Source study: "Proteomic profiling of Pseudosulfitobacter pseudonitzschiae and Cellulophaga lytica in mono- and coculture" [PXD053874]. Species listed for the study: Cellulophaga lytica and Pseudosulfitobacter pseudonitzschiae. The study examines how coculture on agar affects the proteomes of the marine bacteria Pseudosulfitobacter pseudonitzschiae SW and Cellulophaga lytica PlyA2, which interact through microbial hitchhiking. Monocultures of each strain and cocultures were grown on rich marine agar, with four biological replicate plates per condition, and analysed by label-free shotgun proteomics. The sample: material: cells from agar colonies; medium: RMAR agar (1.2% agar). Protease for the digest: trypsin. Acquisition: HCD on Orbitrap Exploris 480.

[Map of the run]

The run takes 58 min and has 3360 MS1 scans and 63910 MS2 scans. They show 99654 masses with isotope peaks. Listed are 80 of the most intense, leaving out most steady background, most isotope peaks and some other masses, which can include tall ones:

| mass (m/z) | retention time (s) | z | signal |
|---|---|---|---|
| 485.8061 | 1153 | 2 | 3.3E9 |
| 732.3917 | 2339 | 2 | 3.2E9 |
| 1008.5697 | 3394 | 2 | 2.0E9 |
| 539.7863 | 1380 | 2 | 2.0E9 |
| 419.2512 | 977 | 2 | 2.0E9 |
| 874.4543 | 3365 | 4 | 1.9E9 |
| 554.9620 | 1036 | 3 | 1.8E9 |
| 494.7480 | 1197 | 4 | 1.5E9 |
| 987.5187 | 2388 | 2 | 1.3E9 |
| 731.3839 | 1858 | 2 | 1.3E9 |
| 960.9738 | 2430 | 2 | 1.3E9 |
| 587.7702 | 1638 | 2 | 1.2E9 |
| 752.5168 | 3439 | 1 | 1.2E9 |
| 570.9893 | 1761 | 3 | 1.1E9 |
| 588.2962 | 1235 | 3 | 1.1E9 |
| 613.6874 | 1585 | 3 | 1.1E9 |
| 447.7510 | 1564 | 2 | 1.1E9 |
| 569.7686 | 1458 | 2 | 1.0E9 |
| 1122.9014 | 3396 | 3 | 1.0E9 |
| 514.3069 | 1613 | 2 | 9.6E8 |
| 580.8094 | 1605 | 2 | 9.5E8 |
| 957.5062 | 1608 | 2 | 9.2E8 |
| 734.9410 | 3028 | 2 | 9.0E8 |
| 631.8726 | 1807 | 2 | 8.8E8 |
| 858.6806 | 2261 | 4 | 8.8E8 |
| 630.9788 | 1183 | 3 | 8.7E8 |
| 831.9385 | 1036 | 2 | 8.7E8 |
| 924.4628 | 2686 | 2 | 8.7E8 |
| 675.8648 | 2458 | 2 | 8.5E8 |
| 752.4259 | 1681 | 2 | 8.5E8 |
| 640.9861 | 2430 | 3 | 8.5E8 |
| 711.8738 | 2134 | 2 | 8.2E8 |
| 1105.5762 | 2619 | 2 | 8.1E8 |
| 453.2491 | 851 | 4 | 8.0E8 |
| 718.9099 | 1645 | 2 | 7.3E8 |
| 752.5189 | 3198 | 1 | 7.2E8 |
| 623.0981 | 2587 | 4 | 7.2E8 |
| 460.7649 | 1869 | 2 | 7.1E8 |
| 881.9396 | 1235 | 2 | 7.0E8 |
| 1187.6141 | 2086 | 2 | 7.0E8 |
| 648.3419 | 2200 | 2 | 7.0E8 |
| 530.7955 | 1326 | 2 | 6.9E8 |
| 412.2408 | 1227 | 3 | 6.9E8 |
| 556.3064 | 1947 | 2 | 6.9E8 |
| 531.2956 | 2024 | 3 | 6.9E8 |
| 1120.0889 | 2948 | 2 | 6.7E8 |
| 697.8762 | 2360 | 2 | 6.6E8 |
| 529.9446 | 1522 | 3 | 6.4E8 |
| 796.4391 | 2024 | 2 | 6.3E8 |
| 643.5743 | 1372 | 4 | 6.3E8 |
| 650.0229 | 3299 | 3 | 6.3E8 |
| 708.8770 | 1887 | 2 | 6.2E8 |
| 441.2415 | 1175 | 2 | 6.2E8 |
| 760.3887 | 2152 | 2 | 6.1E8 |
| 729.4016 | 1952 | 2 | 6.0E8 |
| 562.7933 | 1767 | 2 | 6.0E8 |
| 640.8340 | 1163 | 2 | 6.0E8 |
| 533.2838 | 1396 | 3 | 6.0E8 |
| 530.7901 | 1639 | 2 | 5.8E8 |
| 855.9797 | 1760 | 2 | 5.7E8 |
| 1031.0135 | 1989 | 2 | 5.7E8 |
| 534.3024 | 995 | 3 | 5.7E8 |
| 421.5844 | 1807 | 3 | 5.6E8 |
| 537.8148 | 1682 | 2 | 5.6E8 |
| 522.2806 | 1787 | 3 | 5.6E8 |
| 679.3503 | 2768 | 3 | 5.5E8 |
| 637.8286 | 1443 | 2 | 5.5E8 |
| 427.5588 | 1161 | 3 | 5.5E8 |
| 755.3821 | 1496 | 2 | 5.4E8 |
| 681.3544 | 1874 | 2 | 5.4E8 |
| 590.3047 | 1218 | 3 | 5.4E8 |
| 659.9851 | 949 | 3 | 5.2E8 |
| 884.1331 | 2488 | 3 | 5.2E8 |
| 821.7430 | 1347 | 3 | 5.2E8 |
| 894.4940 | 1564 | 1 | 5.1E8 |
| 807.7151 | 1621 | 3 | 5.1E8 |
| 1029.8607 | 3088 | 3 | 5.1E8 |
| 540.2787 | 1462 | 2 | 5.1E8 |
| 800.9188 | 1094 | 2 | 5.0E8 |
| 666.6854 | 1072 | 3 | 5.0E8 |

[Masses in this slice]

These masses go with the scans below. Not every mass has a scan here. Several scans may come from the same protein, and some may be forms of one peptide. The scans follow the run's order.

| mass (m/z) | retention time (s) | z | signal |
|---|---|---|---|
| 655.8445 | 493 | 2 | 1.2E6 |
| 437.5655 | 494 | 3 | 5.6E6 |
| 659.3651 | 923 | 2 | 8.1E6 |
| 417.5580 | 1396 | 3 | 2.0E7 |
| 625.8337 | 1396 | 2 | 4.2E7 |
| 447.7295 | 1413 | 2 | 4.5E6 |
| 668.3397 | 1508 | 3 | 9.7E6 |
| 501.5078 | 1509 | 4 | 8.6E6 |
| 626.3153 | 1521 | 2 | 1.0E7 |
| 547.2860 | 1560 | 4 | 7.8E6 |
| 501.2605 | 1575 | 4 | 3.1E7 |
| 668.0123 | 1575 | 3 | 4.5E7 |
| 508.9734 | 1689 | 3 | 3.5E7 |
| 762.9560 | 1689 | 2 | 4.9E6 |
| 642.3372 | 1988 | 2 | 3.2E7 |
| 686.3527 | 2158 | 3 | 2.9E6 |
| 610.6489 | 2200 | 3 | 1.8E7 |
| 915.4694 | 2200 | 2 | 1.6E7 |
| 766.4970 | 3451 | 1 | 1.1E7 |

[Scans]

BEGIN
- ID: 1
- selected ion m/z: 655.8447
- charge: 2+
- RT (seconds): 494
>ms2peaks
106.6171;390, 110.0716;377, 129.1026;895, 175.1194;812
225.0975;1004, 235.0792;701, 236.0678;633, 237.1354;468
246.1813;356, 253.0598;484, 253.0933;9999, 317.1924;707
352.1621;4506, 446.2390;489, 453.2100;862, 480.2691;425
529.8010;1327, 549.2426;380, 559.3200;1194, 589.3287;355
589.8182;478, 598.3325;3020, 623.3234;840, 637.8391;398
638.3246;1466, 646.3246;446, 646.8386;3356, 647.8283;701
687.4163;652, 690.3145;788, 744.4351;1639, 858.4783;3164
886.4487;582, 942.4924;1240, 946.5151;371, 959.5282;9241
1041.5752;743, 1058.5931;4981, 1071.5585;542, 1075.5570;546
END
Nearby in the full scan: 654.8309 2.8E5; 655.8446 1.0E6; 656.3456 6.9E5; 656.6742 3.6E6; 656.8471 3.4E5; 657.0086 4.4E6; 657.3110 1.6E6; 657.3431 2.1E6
Call: DHVTNGKLEAAR
Probability: 0.99
Not ruled out: nothing close
Source protein: MotA/TolQ/ExbB proton channel (Celly_2039, F0RDV0)
Matched peaks:
110.0716 → imm(H)
175.1194 → y1
225.0975 → a2
235.0792 → b2-H2O
237.1354 → int HV
253.0933 → b2
317.1924 → y3
352.1621 → b3
446.2390 → y4
453.2100 → b4
480.2691 → y9²⁺
529.8010 → y10²⁺
549.2426 → b5-H2O
559.3200 → y5
589.3287 → y11-H2O²⁺
589.8182 → y11-NH3²⁺
598.3325 → y11²⁺
646.8386 → precursor-H2O²⁺
687.4163 → y6
744.4351 → y7
858.4783 → y8
942.4924 → y9-NH3
959.5282 → y9
1041.5752 → y10-NH3
1058.5931 → y10

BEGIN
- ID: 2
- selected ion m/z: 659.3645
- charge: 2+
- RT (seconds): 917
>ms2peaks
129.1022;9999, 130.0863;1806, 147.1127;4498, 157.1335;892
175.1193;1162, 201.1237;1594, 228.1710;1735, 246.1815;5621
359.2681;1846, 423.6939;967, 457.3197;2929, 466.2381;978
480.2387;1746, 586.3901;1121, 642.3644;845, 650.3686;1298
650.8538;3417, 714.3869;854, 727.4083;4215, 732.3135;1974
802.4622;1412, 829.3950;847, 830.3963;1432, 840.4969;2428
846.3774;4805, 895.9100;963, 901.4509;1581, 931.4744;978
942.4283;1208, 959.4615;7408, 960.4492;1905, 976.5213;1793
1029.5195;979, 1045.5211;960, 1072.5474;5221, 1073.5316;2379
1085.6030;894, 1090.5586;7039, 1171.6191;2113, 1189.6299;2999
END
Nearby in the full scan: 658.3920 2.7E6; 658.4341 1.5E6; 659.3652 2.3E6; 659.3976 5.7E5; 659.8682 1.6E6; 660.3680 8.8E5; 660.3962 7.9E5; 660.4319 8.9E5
Call: KVNC[+71.0371]TDNIIVK
Probability: 0.90
Not ruled out: nothing close
Source protein: Response regulator receiver (Celly_0215, F0RGM5)
Matched peaks:
129.1022 → y1-H2O
130.0863 → y1-NH3
147.1127 → y1
228.1710 → b2
246.1815 → y2
359.2681 → y3
423.6939 → b7²⁺
480.2387 → b8²⁺
586.3901 → y5
650.3686 → precursor-H2O²⁺
650.8538 → precursor-NH3²⁺
802.4622 → y7
846.3774 → b7
931.4744 → a8
942.4283 → b8-NH3
959.4615 → b8
976.5213 → y8
1072.5474 → b9
1073.5316 → y9-NH3
1090.5586 → y9
1171.6191 → b10
1189.6299 → y10

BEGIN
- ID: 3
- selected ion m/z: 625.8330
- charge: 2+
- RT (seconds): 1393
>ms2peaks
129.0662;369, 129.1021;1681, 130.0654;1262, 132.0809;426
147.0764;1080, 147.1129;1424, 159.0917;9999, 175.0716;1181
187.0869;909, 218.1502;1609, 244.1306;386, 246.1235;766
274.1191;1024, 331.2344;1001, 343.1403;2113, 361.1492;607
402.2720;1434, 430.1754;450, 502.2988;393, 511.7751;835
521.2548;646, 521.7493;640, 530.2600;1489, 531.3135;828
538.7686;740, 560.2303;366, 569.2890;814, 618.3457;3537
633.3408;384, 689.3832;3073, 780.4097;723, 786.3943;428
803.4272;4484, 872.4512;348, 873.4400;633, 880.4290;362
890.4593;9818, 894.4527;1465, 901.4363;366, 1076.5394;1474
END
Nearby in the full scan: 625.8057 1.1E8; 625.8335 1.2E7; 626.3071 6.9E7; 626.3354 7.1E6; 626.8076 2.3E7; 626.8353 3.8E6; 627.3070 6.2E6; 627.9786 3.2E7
Call: IDKNFMNQIK
Probability: 0.90
Not ruled out: nothing close
Source protein: MotA/TolQ/ExbB proton channel (Celly_2039, F0RDV0)
Matched peaks:
129.1021 → y1-H2O
147.1129 → y1
502.2988 → y4
511.7751 → y8²⁺
569.2890 → y9²⁺
633.3408 → y5
780.4097 → y6
894.4527 → y7

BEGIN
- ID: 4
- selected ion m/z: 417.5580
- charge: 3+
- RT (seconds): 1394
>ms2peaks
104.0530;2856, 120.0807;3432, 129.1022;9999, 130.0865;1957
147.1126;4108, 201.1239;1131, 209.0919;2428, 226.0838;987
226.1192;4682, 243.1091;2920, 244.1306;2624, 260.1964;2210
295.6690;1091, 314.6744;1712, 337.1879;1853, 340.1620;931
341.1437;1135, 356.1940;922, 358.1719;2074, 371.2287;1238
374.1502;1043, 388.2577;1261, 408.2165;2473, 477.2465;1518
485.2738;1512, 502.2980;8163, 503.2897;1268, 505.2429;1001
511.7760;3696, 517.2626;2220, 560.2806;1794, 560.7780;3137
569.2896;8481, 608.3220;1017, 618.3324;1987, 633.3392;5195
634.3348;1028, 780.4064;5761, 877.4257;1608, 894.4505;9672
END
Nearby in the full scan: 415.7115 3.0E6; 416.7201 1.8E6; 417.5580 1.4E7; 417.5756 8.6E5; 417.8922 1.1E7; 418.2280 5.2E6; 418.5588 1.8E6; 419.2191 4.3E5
Same neutral mass as scan 3, at another charge and at about the same time. Recurring here: scan 3's y1, y4, y5, y6, y7, y8²⁺ and y9²⁺.
Call: IDKNFMNQIK
Probability: 0.99
Not ruled out: nothing close
Source protein: MotA/TolQ/ExbB proton channel (Celly_2039, F0RDV0)
Matched peaks:
104.0530 → imm(M)
120.0807 → imm(F)
129.1022 → y1-H2O
130.0865 → y1-NH3
147.1126 → y1
201.1239 → a2
243.1091 → int NQ
244.1306 → int DK
260.1964 → y2
356.1940 → int NQI
358.1719 → int DKN
371.2287 → y3-NH3
374.1502 → int MNQ
388.2577 → y3
485.2738 → y4-NH3
502.2980 → y4
505.2429 → int DKNF
511.7760 → y8²⁺
560.2806 → y9-H2O²⁺
560.7780 → y9-NH3²⁺
569.2896 → y9²⁺
633.3392 → y5
780.4064 → y6
877.4257 → y7-NH3
894.4505 → y7

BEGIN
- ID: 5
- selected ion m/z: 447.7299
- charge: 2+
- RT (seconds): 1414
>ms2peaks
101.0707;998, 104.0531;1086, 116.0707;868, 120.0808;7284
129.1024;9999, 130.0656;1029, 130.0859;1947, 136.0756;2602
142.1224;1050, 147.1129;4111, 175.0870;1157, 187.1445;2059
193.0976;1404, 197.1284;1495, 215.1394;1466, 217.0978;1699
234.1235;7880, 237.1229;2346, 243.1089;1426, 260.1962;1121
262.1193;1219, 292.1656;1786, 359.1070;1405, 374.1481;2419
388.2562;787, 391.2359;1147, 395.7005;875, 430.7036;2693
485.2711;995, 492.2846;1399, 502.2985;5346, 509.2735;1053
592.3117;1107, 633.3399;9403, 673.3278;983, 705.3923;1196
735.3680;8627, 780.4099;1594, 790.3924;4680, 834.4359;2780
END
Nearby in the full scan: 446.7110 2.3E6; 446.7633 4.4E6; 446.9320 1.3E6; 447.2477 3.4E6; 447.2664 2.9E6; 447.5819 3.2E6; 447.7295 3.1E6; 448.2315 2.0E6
Compared with scan 3, this peptide measures about 356.21 Da lighter. The peaks in common include that scan's y1, y4, y5 and y6.
Call: NFMNQIK
Probability: 0.99
Not ruled out: nothing close
Source protein: MotA/TolQ/ExbB proton channel (Celly_2039, F0RDV0)
Matched peaks:
101.0707 → imm(Q)
104.0531 → imm(M)
120.0808 → imm(F)
129.1024 → y1-H2O
130.0859 → y1-NH3
147.1129 → y1
234.1235 → a2
243.1089 → int NQ
260.1962 → y2
262.1193 → b2
374.1481 → int MNQ
388.2562 → y3
485.2711 → y4-NH3
502.2985 → y4
633.3399 → y5
780.4099 → y6

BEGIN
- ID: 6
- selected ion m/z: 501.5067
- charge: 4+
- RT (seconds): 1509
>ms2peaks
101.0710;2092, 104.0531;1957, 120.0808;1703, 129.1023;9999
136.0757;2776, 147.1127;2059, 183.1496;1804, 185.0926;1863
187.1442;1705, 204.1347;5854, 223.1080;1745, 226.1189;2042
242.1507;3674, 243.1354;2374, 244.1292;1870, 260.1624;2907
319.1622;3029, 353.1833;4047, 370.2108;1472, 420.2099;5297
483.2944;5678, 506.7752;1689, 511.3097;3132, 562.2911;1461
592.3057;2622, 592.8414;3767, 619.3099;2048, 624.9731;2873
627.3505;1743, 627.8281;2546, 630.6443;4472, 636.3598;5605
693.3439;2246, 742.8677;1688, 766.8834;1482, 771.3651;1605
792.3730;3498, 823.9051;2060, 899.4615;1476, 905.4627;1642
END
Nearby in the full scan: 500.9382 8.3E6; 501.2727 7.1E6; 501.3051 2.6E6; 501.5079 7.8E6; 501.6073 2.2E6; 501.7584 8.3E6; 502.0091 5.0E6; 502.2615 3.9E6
Call: IDKNFMNQIKDHVTN[Deamidated]GK
Probability: 0.99
Not ruled out: nothing close
Source protein: MotA/TolQ/ExbB proton channel (Celly_2039, F0RDV0)
Matched peaks:
101.0710 → imm(Q)
104.0531 → imm(M)
120.0808 → imm(F)
129.1023 → y1-H2O
147.1127 → y1
204.1347 → y2
319.1622 → y3
420.2099 → y4
506.7752 → y9²⁺
562.2911 → b14³⁺
592.3057 → y15³⁺
619.3099 → y11-NH3²⁺
627.8281 → y11²⁺
630.6443 → y16³⁺
693.3439 → y12²⁺
742.8677 → b12²⁺
766.8834 → y13²⁺
771.3651 → y7
823.9051 → y14²⁺
899.4615 → y8

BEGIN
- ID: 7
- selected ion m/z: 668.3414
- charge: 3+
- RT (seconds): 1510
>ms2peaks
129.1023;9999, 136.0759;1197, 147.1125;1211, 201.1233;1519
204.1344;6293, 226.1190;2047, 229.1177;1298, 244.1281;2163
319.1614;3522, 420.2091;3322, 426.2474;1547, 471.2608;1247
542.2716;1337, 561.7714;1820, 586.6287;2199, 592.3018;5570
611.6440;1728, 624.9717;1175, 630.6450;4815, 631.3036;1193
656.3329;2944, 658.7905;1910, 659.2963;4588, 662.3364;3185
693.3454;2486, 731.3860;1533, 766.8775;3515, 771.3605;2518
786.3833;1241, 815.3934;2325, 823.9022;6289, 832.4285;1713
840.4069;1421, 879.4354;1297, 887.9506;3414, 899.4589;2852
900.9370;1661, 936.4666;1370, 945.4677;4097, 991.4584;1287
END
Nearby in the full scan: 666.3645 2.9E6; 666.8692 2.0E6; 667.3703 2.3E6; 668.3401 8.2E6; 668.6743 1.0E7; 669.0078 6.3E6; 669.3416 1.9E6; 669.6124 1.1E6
Same neutral mass as scan 6, at another charge and at about the same time. The peaks in common include that scan's y4, y7, y8, y12²⁺, y13²⁺, y14²⁺, y15³⁺ and y16³⁺.
Call: IDKNFMNQIKDHVTN[Deamidated]GK
Probability: 0.99
Not ruled out: nothing close
Source protein: MotA/TolQ/ExbB proton channel (Celly_2039, F0RDV0)
Matched peaks:
129.1023 → y1-H2O
147.1125 → y1
201.1233 → a2
204.1344 → y2
229.1177 → b2
244.1281 → int DK
319.1614 → y3
420.2091 → y4
471.2608 → b4
592.3018 → y15³⁺
630.6450 → y16³⁺
656.3329 → y6
662.3364 → precursor-H2O³⁺
693.3454 → y12²⁺
766.8775 → y13²⁺
771.3605 → y7
815.3934 → y14-NH3²⁺
823.9022 → y14²⁺
879.4354 → y15-NH3²⁺
887.9506 → y15²⁺
899.4589 → y8
936.4666 → y16-H2O²⁺
945.4677 → y16²⁺
991.4584 → b8

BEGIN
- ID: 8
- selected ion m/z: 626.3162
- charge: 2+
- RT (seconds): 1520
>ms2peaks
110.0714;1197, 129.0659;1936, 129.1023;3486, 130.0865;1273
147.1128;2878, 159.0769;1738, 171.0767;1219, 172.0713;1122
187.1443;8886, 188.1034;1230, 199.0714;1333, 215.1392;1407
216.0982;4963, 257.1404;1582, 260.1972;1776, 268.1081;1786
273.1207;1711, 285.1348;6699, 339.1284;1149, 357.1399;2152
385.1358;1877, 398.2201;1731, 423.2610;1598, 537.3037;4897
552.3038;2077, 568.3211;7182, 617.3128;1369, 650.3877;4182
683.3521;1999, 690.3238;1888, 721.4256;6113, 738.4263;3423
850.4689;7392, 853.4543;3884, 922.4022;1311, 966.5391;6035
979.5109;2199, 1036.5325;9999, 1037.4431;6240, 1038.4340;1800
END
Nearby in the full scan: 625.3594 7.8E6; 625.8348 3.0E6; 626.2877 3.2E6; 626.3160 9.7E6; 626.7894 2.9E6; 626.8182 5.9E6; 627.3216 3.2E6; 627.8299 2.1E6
Call: TNGEEAINYLK
Probability: 0.99
Not ruled out: nothing close
Source protein: Response regulator receiver (Celly_0215, F0RGM5)
Matched peaks:
129.1023 → y1-H2O
130.0865 → y1-NH3
147.1128 → y1
172.0713 → int NG
188.1034 → a2
199.0714 → b2-NH3
216.0982 → b2
260.1972 → y2
273.1207 → b3
385.1358 → b4-NH3
423.2610 → y3
537.3037 → y4
617.3128 → precursor-H2O²⁺
650.3877 → y5
721.4256 → y6
850.4689 → y7
979.5109 → y8
1036.5325 → y9
Apparently also in the isolation window: FHLDGIPPAQR, charge 2, m/z 625.84; its peaks: b2 285.1348, b3 398.2201, y5 568.3211, b6 683.3521, y7 738.4263, y8 853.4543, y9 966.5391

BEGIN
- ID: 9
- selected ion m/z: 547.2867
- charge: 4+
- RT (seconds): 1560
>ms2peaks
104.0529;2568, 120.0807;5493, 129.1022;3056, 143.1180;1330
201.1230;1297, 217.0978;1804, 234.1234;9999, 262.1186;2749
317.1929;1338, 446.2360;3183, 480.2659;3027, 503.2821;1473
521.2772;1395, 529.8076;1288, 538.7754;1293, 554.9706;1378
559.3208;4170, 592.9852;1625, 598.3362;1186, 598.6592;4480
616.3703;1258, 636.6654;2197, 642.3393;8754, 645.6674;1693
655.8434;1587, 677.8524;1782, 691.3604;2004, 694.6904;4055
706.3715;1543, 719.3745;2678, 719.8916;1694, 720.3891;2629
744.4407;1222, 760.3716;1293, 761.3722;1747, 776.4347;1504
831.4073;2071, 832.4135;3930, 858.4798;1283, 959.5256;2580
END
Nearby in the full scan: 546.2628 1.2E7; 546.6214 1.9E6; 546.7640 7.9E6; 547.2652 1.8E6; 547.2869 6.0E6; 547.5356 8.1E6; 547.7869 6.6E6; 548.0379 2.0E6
Compared with scan 1, the neutral mass is about 875.44 Da heavier. Recurring here: that scan's y3, y4, y5, y7, y8, y9, y9²⁺ and y11²⁺.
Call: NFMNQIKDHVTNGKLEAAR
Probability: 0.99
Not ruled out: nothing close
Source protein: MotA/TolQ/ExbB proton channel (Celly_2039, F0RDV0)
Matched peaks:
104.0529 → imm(M)
120.0807 → imm(F)
201.1230 → int VT
234.1234 → a2
262.1186 → b2
317.1929 → y3
446.2360 → y4
480.2659 → y9²⁺
559.3208 → y5
598.3362 → y11²⁺
598.6592 → y16³⁺
642.3393 → y17³⁺
655.8434 → y12²⁺
691.3604 → y18³⁺
719.8916 → y13²⁺
720.3891 → y13²⁺+i
744.4407 → y7
776.4347 → y14²⁺
858.4798 → y8
959.5256 → y9

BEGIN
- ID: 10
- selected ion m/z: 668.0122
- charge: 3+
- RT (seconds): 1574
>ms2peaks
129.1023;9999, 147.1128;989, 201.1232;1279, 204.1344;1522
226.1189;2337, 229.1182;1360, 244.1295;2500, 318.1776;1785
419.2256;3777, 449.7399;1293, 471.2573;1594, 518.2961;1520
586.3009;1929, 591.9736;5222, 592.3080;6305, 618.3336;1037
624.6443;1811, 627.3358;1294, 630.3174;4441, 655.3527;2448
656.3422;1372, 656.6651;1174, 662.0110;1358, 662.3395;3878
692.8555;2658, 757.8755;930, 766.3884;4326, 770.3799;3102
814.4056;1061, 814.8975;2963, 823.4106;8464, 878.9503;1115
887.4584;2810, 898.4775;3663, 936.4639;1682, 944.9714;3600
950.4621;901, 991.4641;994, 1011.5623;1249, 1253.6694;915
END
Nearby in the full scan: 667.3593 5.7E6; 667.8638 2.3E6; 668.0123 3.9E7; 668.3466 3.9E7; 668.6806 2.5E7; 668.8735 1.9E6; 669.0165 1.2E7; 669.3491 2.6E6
Against scan 6, the neutral mass is about 0.98 Da lighter. Shared peaks include that scan's y1 and y2. Shifted by that mass, divided by the ion's charge: scan 6's y3 to 318.1776, y4 to 419.2256, y7 to 770.3799, y8 to 898.4775, y11²⁺ to 627.3358.
Call: IDKNFMNQIKDHVTNGK
Probability: 0.99
Not ruled out: nothing close
Source protein: MotA/TolQ/ExbB proton channel (Celly_2039, F0RDV0)
Matched peaks:
129.1023 → y1-H2O
147.1128 → y1
201.1232 → a2
204.1344 → y2
229.1182 → b2
244.1295 → int DK
318.1776 → y3
419.2256 → y4
449.7399 → y8²⁺
471.2573 → b4
518.2961 → y5
591.9736 → y15³⁺
592.3080 → y15³⁺+i
627.3358 → y11²⁺
630.3174 → y16³⁺
655.3527 → y6
662.0110 → precursor-H2O³⁺
662.3395 → precursor-NH3³⁺
692.8555 → y12²⁺
757.8755 → y13-NH3²⁺
766.3884 → y13²⁺
770.3799 → y7
814.4056 → y14-H2O²⁺
814.8975 → y14-NH3²⁺
823.4106 → y14²⁺
878.9503 → y15-NH3²⁺
887.4584 → y15²⁺
898.4775 → y8
936.4639 → y16-NH3²⁺
944.9714 → y16²⁺
991.4641 → b8
1011.5623 → y9
1253.6694 → y11

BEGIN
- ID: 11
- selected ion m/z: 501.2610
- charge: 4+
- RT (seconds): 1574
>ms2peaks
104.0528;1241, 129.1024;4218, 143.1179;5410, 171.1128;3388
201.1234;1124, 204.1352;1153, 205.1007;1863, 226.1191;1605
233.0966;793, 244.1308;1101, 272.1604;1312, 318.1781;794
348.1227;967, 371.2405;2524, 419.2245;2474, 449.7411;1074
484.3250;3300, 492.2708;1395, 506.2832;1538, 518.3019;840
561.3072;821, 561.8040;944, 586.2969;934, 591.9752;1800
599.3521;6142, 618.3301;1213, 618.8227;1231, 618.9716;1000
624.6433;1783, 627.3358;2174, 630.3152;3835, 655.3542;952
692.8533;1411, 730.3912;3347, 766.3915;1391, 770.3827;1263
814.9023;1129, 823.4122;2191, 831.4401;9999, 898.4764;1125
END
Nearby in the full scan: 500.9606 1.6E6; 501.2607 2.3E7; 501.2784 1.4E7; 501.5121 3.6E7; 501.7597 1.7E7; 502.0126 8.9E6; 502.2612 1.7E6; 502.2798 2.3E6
The same neutral mass as scan 10, in a different charge state and at about the same time. The peaks in common include scan 10's y8, y8²⁺, y11²⁺, y12²⁺, y13²⁺, y14²⁺, y15³⁺ and y16³⁺.
Call: IDKNFMNQIKDHVTNGK
Probability: 0.99
Not ruled out: nothing close
Source protein: MotA/TolQ/ExbB proton channel (Celly_2039, F0RDV0)
Matched peaks:
104.0528 → imm(M)
129.1024 → y1-H2O
201.1234 → a2
204.1352 → y2
318.1781 → y3
419.2245 → y4
449.7411 → y8²⁺
506.2832 → y9²⁺
561.3072 → y10-H2O²⁺
561.8040 → y10-NH3²⁺
591.9752 → y15³⁺
618.3301 → b5
618.8227 → y11-NH3²⁺
627.3358 → y11²⁺
630.3152 → y16³⁺
655.3542 → y6
692.8533 → y12²⁺
766.3915 → y13²⁺
770.3827 → y7
814.9023 → y14-NH3²⁺
823.4122 → y14²⁺
898.4764 → y8

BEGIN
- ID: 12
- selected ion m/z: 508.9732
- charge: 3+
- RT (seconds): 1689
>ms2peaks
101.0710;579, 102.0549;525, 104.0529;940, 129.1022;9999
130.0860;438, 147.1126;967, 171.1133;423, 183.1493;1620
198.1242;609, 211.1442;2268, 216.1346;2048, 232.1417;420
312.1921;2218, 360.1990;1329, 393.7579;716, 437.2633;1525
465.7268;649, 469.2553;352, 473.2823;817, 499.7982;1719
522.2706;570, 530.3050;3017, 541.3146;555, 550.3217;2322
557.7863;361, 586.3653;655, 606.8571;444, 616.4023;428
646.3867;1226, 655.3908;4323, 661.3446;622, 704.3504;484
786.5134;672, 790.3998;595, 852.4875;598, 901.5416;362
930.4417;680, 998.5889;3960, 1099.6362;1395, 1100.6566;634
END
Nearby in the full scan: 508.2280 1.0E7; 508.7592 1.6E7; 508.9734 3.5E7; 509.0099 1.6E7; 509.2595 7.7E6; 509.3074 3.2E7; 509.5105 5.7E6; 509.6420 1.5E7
Call: SKPLTPDGLKDILK
Probability: 0.99
Not ruled out: nothing close
Source protein: Response regulator receiver (Celly_0215, F0RGM5)
Matched peaks:
129.1022 → y1-H2O
130.0860 → y1-NH3
147.1126 → y1
171.1133 → int GL
183.1493 → int PL-CO
198.1242 → b2-H2O
211.1442 → int PL
216.1346 → b2
312.1921 → int PLT
393.7579 → y7²⁺
437.2633 → y12³⁺
499.7982 → y9²⁺
541.3146 → y10-H2O²⁺
550.3217 → y10²⁺
616.4023 → y5
646.3867 → y12-H2O²⁺
655.3908 → y12²⁺
786.5134 → y7
901.5416 → y8
998.5889 → y9
1099.6362 → y10
Apparently also in the isolation window: KHFQYPEIAQEMGIQGR, charge 4, m/z 508.76; its peaks: y2 232.1417, y3 360.1990, y4 473.2823, y5 530.3050, y6 661.3446, b5 704.3504, b7 930.4417

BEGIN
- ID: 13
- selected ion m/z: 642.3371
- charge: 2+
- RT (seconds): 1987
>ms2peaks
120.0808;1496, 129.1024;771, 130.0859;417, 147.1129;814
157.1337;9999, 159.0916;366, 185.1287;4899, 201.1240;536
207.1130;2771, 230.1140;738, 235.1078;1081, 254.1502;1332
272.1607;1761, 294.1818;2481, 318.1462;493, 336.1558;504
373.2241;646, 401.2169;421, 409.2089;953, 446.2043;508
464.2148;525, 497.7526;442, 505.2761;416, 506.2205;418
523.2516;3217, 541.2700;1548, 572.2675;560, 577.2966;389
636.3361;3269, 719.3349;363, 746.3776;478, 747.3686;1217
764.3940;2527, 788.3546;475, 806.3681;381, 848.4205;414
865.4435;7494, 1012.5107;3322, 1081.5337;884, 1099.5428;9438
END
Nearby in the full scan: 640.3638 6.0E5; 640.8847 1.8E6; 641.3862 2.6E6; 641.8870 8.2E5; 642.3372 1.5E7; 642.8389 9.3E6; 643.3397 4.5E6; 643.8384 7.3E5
Call: ALSFTQINDFK
Probability: 0.99
Not ruled out: nothing close
Source protein: Response regulator receiver (Celly_0215, F0RGM5)
Matched peaks:
120.0808 → imm(F)
129.1024 → y1-H2O
130.0859 → y1-NH3
147.1129 → y1
157.1337 → a2
185.1287 → b2
201.1240 → int LS
207.1130 → int SF-CO
230.1140 → int TQ
235.1078 → int SF
254.1502 → b3-H2O
272.1607 → b3
294.1818 → y2
318.1462 → int SFT-H2O
336.1558 → int SFT
401.2169 → b4-H2O
409.2089 → y3
464.2148 → int SFTQ
497.7526 → y8-H2O²⁺
506.2205 → y4-NH3
523.2516 → y4
541.2700 → y9-H2O²⁺
636.3361 → y5
746.3776 → y6-H2O
747.3686 → y6-NH3
764.3940 → y6
848.4205 → y7-NH3
865.4435 → y7
1012.5107 → y8
1081.5337 → y9-H2O
1099.5428 → y9

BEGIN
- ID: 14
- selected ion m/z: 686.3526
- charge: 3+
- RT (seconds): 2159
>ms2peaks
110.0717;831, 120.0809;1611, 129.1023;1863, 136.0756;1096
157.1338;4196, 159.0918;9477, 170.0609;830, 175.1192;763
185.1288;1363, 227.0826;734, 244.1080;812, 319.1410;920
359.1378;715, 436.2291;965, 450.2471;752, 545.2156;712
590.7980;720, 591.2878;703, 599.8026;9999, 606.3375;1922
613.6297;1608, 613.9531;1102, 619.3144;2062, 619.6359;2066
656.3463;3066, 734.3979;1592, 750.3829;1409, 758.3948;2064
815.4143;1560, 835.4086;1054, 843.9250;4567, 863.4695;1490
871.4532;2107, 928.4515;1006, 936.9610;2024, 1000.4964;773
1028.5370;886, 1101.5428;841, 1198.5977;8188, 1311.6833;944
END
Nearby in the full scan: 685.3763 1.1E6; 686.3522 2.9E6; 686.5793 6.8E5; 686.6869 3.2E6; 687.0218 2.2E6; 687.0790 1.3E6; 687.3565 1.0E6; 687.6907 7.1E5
Call: no confident match

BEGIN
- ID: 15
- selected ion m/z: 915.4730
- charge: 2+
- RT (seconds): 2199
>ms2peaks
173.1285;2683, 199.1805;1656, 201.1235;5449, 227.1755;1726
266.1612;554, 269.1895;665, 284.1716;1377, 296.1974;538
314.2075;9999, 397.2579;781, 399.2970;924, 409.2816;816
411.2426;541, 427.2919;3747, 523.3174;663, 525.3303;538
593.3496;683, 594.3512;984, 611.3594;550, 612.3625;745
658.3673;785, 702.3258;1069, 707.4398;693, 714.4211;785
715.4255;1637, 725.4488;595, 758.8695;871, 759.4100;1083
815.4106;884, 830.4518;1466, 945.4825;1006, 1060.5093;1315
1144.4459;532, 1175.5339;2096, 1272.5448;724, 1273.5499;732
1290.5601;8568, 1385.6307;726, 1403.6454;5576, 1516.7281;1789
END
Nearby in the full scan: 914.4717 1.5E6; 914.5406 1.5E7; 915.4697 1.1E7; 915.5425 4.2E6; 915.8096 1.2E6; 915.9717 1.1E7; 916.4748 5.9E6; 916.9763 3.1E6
Call: SILLIDDDDATNFLHK
Probability: 0.99
Not ruled out: nothing close
Source protein: Response regulator receiver (Celly_0215, F0RGM5)
Matched peaks:
173.1285 → a2
199.1805 → int IL-CO
201.1235 → b2
227.1755 → int IL
266.1612 → y2-H2O
284.1716 → y2
296.1974 → b3-H2O
314.2075 → b3
397.2579 → y3
399.2970 → a4
409.2816 → b4-H2O
427.2919 → b4
658.3673 → y5
702.3258 → y12²⁺
758.8695 → y13²⁺
759.4100 → y6
815.4106 → y14²⁺
830.4518 → y7
945.4825 → y8
1060.5093 → y9
1175.5339 → y10
1272.5448 → y11-H2O
1273.5499 → y11-H2O+i
1290.5601 → y11
1385.6307 → y12-H2O
1403.6454 → y12
1516.7281 → y13

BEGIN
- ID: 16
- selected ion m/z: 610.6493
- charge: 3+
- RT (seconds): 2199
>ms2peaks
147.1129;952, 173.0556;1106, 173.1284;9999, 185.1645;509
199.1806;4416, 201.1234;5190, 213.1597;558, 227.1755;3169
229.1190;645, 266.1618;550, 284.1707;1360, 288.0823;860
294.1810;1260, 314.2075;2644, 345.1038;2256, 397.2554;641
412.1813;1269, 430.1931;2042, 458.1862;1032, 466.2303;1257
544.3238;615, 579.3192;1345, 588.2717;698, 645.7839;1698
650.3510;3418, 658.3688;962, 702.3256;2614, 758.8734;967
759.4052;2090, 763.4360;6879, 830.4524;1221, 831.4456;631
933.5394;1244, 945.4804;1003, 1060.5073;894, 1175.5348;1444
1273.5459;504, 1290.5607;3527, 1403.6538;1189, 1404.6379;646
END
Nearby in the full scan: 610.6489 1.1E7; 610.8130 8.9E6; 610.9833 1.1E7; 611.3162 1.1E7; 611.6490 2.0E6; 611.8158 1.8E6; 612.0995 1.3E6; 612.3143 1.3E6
The same neutral mass as scan 15, at another charge and at about the same time. Recurring here: scan 15's y7, y8, y9, y10, y11, y12, y12²⁺ and y13²⁺.
Call: SILLIDDDDATNFLHK
Probability: 0.99
Not ruled out: nothing close
Source protein: Response regulator receiver (Celly_0215, F0RGM5)
Matched peaks:
147.1129 → y1
173.1284 → a2
199.1806 → int IL-CO
201.1234 → b2
227.1755 → int IL
229.1190 → int ID
266.1618 → y2-H2O
284.1707 → y2
314.2075 → b3
397.2554 → y3
544.3238 → y4
588.2717 → y10²⁺
645.7839 → y11²⁺
658.3688 → y5
702.3256 → y12²⁺
758.8734 → y13²⁺
830.4524 → y7
945.4804 → y8
1060.5073 → y9
1175.5348 → y10
1290.5607 → y11
1403.6538 → y12

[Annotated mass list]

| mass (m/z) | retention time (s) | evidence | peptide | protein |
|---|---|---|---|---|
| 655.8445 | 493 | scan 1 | DHVTNGKLEAAR | MotA/TolQ/ExbB proton channel (F0RDV0) |
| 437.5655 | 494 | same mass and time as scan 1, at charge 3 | DHVTNGKLEAAR | MotA/TolQ/ExbB proton channel (F0RDV0) |
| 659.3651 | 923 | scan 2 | KVNC[+71.0371]TDNIIVK | Response regulator receiver (F0RGM5) |
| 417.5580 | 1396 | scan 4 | IDKNFMNQIK | MotA/TolQ/ExbB proton channel (F0RDV0) |
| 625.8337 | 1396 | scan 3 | IDKNFMNQIK | MotA/TolQ/ExbB proton channel (F0RDV0) |
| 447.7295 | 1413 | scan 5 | NFMNQIK | MotA/TolQ/ExbB proton channel (F0RDV0) |
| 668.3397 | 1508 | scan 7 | IDKNFMNQIKDHVTN[Deamidated]GK | MotA/TolQ/ExbB proton channel (F0RDV0) |
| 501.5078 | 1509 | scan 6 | IDKNFMNQIKDHVTN[Deamidated]GK | MotA/TolQ/ExbB proton channel (F0RDV0) |
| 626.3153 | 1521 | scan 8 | TNGEEAINYLK | Response regulator receiver (F0RGM5) |
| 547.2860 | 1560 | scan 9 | NFMNQIKDHVTNGKLEAAR | MotA/TolQ/ExbB proton channel (F0RDV0) |
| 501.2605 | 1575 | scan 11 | IDKNFMNQIKDHVTNGK | MotA/TolQ/ExbB proton channel (F0RDV0) |
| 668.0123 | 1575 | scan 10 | IDKNFMNQIKDHVTNGK | MotA/TolQ/ExbB proton channel (F0RDV0) |
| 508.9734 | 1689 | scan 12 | SKPLTPDGLKDILK | Response regulator receiver (F0RGM5) |
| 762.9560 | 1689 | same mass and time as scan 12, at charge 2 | SKPLTPDGLKDILK | Response regulator receiver (F0RGM5) |
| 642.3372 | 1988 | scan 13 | ALSFTQINDFK | Response regulator receiver (F0RGM5) |
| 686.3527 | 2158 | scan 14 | unlabelled | - |
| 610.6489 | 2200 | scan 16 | SILLIDDDDATNFLHK | Response regulator receiver (F0RGM5) |
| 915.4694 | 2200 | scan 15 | SILLIDDDDATNFLHK | Response regulator receiver (F0RGM5) |
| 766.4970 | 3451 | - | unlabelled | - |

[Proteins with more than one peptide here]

- Scans 1, 3, 4, 5, 6, 7, 9, 10 and 11: 5 peptides of MotA/TolQ/ExbB proton channel (Celly_2039, F0RDV0). These scans cover residues 67-88 of its 230 residues.
- Scans 2, 8, 12, 13, 15 and 16: 5 peptides of Response regulator receiver (Celly_0215, F0RGM5). These scans cover residues 6-21, 26-47 and 106-130 of its 139 residues.